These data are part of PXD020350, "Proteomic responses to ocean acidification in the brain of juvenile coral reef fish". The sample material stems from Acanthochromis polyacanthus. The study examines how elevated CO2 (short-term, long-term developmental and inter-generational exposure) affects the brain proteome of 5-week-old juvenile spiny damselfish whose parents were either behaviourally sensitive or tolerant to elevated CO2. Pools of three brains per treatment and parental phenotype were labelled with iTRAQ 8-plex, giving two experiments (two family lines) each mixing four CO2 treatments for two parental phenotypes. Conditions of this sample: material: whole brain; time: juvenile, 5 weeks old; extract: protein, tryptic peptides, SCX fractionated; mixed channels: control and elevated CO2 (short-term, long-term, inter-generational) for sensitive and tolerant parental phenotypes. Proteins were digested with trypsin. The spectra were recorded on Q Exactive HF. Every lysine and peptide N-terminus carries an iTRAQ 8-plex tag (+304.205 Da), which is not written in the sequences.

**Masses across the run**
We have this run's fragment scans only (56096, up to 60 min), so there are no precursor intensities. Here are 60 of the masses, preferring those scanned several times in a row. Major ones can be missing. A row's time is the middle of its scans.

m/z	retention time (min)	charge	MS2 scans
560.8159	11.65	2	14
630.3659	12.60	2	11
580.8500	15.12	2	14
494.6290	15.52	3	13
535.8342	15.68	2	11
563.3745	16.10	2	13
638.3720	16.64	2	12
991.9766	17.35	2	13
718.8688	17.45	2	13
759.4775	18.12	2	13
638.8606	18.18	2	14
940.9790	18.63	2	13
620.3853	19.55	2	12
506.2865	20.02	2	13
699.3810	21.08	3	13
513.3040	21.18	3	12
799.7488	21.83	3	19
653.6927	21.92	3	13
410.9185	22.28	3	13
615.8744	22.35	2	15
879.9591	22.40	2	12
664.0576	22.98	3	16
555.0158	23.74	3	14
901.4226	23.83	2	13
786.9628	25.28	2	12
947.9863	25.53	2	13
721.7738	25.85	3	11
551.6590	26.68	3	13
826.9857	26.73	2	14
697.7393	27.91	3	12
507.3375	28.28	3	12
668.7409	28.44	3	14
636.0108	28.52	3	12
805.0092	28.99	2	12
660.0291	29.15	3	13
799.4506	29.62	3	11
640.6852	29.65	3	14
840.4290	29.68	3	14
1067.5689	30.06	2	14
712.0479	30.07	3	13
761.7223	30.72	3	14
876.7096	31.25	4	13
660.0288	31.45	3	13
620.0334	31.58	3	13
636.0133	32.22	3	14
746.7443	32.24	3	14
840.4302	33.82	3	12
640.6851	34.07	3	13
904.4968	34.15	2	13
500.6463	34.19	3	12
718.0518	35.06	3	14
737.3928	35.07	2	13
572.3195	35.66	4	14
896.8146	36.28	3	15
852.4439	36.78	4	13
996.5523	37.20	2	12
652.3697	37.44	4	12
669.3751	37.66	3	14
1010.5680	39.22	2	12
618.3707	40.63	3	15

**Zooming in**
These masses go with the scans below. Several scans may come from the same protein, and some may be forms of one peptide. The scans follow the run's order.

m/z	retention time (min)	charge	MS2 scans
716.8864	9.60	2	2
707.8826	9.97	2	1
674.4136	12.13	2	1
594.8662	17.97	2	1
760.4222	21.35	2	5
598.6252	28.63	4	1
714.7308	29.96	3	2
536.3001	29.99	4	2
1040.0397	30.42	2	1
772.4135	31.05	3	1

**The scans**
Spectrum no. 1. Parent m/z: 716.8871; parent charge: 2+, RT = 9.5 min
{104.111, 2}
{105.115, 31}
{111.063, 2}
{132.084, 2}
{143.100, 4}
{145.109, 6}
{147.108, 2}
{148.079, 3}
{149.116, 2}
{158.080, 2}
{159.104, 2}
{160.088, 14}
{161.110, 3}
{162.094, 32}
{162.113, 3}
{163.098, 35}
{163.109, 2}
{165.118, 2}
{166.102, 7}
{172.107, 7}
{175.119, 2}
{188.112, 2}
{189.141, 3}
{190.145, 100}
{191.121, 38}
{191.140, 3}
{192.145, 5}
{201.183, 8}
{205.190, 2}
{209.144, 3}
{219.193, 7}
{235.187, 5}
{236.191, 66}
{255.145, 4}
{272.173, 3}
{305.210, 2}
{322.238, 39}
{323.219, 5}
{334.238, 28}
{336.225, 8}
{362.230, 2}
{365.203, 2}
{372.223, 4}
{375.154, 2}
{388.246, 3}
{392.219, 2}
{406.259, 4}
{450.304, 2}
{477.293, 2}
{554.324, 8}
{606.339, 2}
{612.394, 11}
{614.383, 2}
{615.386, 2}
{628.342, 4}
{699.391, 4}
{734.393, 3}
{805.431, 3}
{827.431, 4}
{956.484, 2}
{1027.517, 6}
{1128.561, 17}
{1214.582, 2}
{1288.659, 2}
Interpreted peaks:
y1 +R 175.119
y2 +P 272.173
y6 628.342
y7 +A 699.391
y8 +Q 827.431
y9 +E 956.484
y10 +A 1027.517
b1 +T 406.259
b2 +A 477.293
b3 +E 606.339
b4 +Q 734.393
b5 +A 805.431
y2-NH3 255.145
intact tag 305.210
Possible identities:
1. TAEQAPSTAPR, 0.90

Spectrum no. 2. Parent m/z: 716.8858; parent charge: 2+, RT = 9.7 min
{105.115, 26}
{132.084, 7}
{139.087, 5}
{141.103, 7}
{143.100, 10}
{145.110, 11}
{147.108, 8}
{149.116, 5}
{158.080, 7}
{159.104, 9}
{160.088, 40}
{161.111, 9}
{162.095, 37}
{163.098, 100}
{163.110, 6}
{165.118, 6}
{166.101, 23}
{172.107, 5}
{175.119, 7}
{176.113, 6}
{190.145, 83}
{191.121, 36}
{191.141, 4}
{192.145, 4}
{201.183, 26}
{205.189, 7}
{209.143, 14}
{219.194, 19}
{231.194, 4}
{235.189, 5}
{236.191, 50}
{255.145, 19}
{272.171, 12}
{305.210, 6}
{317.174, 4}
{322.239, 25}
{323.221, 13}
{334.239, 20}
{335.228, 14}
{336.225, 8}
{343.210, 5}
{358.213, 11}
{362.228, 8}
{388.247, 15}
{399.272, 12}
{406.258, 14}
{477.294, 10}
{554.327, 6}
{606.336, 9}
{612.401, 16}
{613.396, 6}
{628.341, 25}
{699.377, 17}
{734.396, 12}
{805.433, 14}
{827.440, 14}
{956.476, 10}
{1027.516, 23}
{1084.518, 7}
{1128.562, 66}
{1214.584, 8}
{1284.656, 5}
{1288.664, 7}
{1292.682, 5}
Same precursor as scan 1 and at about the same time. Recurring here: that scan's b5, y1, y2, y6, y7, y8, y9 and y10.
Interpreted peaks:
y1 +R 175.119
y2 +P 272.171
y3 +A 343.210
y6 +PST 628.341
y7 +A 699.377
y8 +Q 827.440
y9 +E 956.476
y10 +A 1027.516
b1 +T 406.258
b2 +A 477.294
b3 +E 606.336
b4 +Q 734.396
b5 +A 805.433
y2-NH3 255.145
intact tag 305.210
Possible identities:
1. TAEQAPSTAPR, 0.99

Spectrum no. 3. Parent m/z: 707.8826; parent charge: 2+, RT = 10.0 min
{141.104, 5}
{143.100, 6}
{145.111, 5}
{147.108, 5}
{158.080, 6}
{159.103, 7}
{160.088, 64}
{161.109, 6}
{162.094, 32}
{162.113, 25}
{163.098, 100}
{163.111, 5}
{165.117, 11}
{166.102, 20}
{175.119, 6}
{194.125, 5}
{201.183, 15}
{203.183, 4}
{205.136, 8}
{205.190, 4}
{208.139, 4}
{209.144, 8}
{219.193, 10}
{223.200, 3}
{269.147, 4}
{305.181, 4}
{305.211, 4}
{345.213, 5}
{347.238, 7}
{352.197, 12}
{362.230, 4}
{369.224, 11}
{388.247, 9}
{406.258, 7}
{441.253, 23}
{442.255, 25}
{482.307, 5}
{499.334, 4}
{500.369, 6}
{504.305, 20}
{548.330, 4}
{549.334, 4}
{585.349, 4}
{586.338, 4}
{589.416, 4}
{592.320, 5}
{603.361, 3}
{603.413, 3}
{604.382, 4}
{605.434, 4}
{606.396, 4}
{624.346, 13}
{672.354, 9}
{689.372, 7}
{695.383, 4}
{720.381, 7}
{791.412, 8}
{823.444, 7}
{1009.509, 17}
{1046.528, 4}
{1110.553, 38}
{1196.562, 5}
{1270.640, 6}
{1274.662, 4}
Interpreted peaks:
y1 +R 175.119
y3 +PP 369.224
y6 +PAS 624.346
y7 +A 695.383
y8 +Q 823.444
y10 +GE 1009.509
b1 +T 406.258
b3 +GE 592.320
b4 +Q 720.381
b5 +A 791.412
b8 +PAS 1046.528
y3-NH3 352.197
intact tag 305.211
Possible identities:
1. TGEQAPASPPR, 0.90

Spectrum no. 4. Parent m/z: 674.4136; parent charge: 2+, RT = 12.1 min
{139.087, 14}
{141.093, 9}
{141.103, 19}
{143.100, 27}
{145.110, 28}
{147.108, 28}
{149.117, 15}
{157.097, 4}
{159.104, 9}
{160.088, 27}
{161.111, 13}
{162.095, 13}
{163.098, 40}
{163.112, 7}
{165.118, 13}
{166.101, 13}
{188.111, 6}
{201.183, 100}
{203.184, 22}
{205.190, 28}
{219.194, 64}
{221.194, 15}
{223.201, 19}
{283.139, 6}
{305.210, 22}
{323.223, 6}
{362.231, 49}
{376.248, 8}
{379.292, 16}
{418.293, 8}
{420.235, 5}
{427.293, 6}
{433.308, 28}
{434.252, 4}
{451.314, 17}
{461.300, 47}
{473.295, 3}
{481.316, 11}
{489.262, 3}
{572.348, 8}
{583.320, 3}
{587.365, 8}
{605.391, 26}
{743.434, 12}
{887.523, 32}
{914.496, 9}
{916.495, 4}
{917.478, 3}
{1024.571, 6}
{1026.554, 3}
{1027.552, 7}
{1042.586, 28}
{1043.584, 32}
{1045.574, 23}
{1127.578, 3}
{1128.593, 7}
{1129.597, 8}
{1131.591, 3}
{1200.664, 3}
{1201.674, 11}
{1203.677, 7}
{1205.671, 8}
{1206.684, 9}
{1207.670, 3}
Interpreted peaks: no assignments
Possible identities: no reliable match

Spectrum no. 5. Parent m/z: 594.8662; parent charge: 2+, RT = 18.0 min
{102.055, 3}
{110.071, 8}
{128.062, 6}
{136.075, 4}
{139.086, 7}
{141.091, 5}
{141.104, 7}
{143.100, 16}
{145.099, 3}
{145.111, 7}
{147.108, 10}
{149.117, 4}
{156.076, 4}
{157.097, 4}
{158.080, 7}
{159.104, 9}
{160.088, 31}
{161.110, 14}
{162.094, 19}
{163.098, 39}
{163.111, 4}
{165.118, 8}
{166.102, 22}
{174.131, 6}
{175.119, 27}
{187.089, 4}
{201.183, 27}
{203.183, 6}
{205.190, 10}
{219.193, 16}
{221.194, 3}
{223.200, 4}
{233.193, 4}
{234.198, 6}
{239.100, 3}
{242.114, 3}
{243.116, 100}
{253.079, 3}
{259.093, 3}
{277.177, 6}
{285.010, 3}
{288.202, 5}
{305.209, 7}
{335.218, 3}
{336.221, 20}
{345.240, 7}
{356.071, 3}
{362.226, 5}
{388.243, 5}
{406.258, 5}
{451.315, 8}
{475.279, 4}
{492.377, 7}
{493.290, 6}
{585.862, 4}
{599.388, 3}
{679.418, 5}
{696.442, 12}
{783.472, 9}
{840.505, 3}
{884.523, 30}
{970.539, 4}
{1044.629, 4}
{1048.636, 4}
Interpreted peaks:
y1 +R 175.119
y2 +I 288.202
y5 +PIT 599.388
y6 +P 696.442
y7 +S 783.472
b1 +T 406.258
b2 +S 493.290
y6-NH3 679.418
b2-H2O 475.279
p-H2O++ 585.862
Possible identities:
1. TSPPITIR, 0.90

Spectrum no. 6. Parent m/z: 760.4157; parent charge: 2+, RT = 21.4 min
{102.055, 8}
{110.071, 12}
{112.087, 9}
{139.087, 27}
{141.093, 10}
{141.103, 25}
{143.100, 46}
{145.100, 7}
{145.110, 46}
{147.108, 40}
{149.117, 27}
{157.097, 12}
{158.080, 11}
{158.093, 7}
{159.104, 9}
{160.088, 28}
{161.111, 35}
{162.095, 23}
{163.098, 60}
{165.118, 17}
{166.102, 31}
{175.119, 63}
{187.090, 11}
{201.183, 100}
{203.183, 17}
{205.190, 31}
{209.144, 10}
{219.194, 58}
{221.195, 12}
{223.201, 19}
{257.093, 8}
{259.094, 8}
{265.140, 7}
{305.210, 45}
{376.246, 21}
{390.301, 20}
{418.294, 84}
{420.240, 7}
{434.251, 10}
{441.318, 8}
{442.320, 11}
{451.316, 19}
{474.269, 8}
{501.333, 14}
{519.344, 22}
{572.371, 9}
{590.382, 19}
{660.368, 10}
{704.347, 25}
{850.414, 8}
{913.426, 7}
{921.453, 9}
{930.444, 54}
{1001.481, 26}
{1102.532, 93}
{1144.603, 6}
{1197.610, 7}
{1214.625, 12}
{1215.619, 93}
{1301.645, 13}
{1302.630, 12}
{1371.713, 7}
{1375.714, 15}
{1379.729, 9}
Interpreted peaks:
y1 +R 175.119
y7 704.347
y9 +PE 930.444
y10 +A 1001.481
y11 +T 1102.532
b1 +I 418.294
b2 +T 519.344
b3 +A 590.382
y1-NH3 158.093
y9-NH3 913.426
b2-H2O 501.333
b3-H2O 572.371
b10-H2O 1214.625
a1 390.301
imm E 102.055
imm R-NH3 112.087
intact tag 305.210
Possible identities:
1. ITAPEGNMGGLR, 0.90

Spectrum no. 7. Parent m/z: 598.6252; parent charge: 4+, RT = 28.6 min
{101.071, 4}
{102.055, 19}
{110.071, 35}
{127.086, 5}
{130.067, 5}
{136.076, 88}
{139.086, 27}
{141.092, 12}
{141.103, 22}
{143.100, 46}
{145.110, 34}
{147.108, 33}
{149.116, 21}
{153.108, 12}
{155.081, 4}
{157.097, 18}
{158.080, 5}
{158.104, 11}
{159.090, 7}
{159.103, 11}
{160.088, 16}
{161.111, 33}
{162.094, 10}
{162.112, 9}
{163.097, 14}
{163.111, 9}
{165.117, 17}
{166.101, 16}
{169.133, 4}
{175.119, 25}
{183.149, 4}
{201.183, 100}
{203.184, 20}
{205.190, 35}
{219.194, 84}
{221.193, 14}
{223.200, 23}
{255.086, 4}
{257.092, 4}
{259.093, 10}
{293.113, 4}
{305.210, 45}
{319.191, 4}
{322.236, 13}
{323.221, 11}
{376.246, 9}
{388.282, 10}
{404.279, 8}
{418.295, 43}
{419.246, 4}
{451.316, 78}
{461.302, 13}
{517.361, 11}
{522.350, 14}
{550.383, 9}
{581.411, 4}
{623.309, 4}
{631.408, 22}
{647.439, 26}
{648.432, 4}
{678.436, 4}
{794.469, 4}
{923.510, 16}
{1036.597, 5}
Interpreted peaks:
y1 +K 451.316
y2 +V 550.383
y3 +P 647.439
y6++ +LYK 678.436
b1 +I 418.295
b2 +V 517.361
b3 +N 631.408
b4 +Y 794.469
b5 +E 923.510
b6 +L 1036.597
imm E 102.055
imm Y 136.076
intact tag 305.210
Possible identities:
1. IVNYELLYKPVK, 0.99

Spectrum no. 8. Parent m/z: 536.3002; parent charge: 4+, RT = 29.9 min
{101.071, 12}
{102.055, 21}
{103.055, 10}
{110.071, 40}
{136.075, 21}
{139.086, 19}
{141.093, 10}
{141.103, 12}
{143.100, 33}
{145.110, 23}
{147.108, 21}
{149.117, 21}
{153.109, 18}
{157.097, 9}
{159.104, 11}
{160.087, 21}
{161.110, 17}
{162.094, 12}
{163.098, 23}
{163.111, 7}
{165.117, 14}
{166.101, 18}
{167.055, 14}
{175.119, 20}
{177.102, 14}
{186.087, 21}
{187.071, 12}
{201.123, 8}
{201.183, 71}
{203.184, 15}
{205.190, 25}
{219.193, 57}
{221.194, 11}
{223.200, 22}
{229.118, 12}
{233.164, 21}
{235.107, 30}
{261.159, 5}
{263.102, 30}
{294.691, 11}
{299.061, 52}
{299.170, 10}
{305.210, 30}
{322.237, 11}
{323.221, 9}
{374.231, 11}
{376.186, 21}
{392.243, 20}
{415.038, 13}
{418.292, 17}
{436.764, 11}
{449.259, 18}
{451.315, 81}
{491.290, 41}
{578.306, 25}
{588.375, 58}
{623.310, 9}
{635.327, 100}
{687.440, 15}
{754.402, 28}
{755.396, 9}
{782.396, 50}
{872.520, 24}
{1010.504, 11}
Interpreted peaks:
y1 +K 451.315
y2 +H 588.375
y2++ 294.691
y3 +V 687.440
y5 +GQ 872.520
y5++ 436.764
b1 +S 392.243
b2 +G 449.259
b3 +E 578.306
b4 +G 635.327
b5 +F 782.396
b7 +ID 1010.504
a5 754.402
internal IGQ 299.170
internal FID 376.186
imm Q 101.071
imm E 102.055
imm H 110.071
intact tag 305.210
Possible identities:
1. SGEGFIDFIGQVHK, 0.99

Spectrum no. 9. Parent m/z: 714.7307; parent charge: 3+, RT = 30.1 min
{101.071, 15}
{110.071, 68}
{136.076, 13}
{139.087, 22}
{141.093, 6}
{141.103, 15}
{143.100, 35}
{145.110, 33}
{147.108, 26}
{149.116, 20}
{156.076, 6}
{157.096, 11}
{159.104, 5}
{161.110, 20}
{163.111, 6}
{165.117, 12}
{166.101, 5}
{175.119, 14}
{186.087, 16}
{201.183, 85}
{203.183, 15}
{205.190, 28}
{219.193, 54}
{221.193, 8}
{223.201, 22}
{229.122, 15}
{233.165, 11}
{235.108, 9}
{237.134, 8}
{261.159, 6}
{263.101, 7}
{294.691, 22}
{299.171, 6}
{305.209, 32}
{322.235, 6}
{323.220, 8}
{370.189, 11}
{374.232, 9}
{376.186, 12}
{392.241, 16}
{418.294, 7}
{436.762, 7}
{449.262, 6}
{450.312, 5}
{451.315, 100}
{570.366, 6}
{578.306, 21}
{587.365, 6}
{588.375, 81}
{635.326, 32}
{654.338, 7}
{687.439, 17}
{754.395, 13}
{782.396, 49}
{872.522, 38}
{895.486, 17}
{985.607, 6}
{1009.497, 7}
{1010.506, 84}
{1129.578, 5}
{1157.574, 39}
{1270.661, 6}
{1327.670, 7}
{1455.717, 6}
The same neutral mass as scan 8, in a different charge state and at about the same time. The peaks in common include scan 8's b5, b7, y1, y2, y2++, y3, y5 and y5++.
Interpreted peaks:
y1 +K 451.315
y2 +H 588.375
y2++ 294.691
y3 +V 687.439
y5 +GQ 872.522
y5++ 436.762
y6 +I 985.607
b1 +S 392.241
b2 +G 449.262
b3 +E 578.306
b4 +G 635.326
b5 +F 782.396
b6 +I 895.486
b7 +D 1010.506
b8 +F 1157.574
b9 +I 1270.661
b10 +G 1327.670
b11 +Q 1455.717
y2-H2O 570.366
a5 754.395
a8 1129.578
internal GQ 186.087
internal FI-CO 233.165
internal DF-CO 235.108
internal VH 237.134
internal FI 261.159
internal DF 263.101
internal IGQ 299.171
internal FID 376.186
imm Q 101.071
imm H 110.071
intact tag 305.209
Possible identities:
1. SGEGFIDFIGQVHK, 0.99

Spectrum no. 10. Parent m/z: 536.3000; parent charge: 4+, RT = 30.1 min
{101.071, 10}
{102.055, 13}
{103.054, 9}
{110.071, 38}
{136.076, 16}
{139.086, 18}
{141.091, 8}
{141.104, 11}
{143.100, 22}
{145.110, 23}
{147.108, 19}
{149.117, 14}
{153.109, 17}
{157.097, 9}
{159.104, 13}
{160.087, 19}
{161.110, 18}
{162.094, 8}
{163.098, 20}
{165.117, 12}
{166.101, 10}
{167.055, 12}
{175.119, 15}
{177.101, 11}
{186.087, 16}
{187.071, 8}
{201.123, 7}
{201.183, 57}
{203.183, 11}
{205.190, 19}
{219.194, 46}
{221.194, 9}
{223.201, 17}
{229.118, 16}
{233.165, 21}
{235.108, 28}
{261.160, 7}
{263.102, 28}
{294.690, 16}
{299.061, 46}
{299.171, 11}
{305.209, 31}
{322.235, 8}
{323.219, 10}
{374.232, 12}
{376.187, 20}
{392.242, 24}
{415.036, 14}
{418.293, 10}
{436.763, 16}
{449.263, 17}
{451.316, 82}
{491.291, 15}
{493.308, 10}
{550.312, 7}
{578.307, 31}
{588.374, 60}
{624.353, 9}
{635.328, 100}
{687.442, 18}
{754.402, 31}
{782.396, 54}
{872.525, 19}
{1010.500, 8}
The same neutral mass as scan 9, at another charge and at about the same time. Recurring here: that scan's b5, b7, y1, y2, y2++, y3, y5 and y5++.
Interpreted peaks:
y1 +K 451.316
y2 +H 588.374
y2++ 294.690
y3 +V 687.442
y5 +GQ 872.525
y5++ 436.763
y6++ +I 493.308
y8++ +DF 624.353
b1 +S 392.242
b2 +G 449.263
b3 +E 578.307
b4 +G 635.328
b5 +F 782.396
b7 +ID 1010.500
a3 550.312
a5 754.402
internal IGQ 299.171
internal FID 376.187
imm Q 101.071
imm E 102.055
imm H 110.071
intact tag 305.209
Possible identities:
1. SGEGFIDFIGQVHK, 0.99

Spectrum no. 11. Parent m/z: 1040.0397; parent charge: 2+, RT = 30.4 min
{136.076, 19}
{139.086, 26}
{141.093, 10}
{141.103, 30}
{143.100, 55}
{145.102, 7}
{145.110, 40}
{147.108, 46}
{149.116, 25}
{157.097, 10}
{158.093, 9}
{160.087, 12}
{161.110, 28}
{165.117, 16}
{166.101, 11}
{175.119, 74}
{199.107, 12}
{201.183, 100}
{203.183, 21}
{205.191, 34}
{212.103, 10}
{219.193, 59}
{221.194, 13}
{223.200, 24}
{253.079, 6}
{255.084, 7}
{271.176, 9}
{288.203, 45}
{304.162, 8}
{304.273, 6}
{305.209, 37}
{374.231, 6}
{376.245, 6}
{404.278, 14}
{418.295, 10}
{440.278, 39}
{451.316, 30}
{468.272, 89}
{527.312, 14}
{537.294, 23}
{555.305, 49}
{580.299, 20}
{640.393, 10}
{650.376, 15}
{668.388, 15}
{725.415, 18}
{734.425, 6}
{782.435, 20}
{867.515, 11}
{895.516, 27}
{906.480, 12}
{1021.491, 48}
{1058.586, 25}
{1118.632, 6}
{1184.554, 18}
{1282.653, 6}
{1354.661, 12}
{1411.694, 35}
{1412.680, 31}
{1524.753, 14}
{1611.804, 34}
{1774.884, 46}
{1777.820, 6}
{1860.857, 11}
Interpreted peaks:
y1 +R 175.119
y2 +I 288.203
y4 +YE 580.299
y8 1021.491
y9 +Y 1184.554
y11 +GL 1354.661
y12 +G 1411.694
y13 +I 1524.753
y14 +S 1611.804
b1 +Y 468.272
b2 +S 555.305
b3 +I 668.388
b4 +G 725.415
b5 +G 782.435
b6 +L 895.516
b7 +Y 1058.586
y1-NH3 158.093
y2-NH3 271.176
b2-H2O 537.294
b3-H2O 650.376
a1 440.278
a2 527.312
a3 640.393
internal PN 212.103
imm Y 136.076
intact tag 305.209
Possible identities:
1. YSIGGLYPNTEYEIR, 0.99

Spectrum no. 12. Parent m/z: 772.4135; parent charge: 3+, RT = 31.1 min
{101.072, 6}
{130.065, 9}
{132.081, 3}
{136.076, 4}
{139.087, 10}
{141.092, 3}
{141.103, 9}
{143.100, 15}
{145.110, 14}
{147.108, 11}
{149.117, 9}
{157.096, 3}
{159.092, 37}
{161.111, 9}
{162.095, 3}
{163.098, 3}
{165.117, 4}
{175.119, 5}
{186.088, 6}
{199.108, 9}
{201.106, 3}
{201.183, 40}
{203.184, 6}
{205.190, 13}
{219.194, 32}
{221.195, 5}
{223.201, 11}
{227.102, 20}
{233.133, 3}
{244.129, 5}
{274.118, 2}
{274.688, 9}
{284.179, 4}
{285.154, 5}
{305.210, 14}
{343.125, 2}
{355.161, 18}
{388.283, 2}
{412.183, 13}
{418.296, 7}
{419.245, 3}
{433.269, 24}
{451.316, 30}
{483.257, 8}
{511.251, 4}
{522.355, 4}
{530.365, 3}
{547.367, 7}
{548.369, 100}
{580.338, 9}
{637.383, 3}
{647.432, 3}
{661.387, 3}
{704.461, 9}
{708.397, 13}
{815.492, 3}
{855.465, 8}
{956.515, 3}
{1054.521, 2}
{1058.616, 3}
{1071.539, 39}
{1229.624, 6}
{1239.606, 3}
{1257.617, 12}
Interpreted peaks:
y1 +K 451.316
y2 +P 548.369
y2++ 274.688
y3 +V 647.432
y4 +G 704.461
y7 +PEQ 1058.616
b1 +Q 433.269
b2 +F 580.338
b3 +Q 708.397
b4 +F 855.465
b5 +T 956.515
b6 +D 1071.539
b7 +W 1257.617
y5-NH3 815.492
b6-NH3 1054.521
b7-H2O 1239.606
a7 1229.624
internal GV 157.096
internal QG 186.088
internal PE-CO 199.108
internal PE 227.102
internal QGV 285.154
internal PEQ 355.161
internal PEQG 412.183
internal PEQGV 511.251
imm Q 101.072
imm W 159.092
intact tag 305.210
Possible identities:
1. QFQFTDWPEQGVPK, 0.99

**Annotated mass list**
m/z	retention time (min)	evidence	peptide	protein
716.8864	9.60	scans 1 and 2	TAEQAPSTAPR	a variant or close relative of protein-tyrosine-phosphatase (A0A3Q1FW48)
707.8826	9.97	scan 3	TGEQAPASPPR	protein-tyrosine-phosphatase (A0A3Q1FW48)
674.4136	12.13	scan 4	unknown	-
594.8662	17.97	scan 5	TSPPITIR	protein-tyrosine-phosphatase (A0A3Q1FW48)
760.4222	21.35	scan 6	ITAPEGNMGGLR	protein-tyrosine-phosphatase (A0A3Q1FW48)
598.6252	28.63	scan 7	IVNYELLYKPVK	protein-tyrosine-phosphatase (A0A3Q1FW48)
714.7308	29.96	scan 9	SGEGFIDFIGQVHK	protein-tyrosine-phosphatase (A0A3Q1FW48)
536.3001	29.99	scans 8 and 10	SGEGFIDFIGQVHK	protein-tyrosine-phosphatase (A0A3Q1FW48)
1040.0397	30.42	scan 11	YSIGGLYPNTEYEIR	protein-tyrosine-phosphatase (A0A3Q1FW48)
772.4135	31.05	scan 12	QFQFTDWPEQGVPK	protein-tyrosine-phosphatase (A0A3Q1FW48)

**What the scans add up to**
- Scans 1, 2, 3, 5, 6, 7, 8, 9, 10, 11 and 12: 8 peptides of protein-tyrosine-phosphatase (A0A3Q1FW48) or of its close relatives.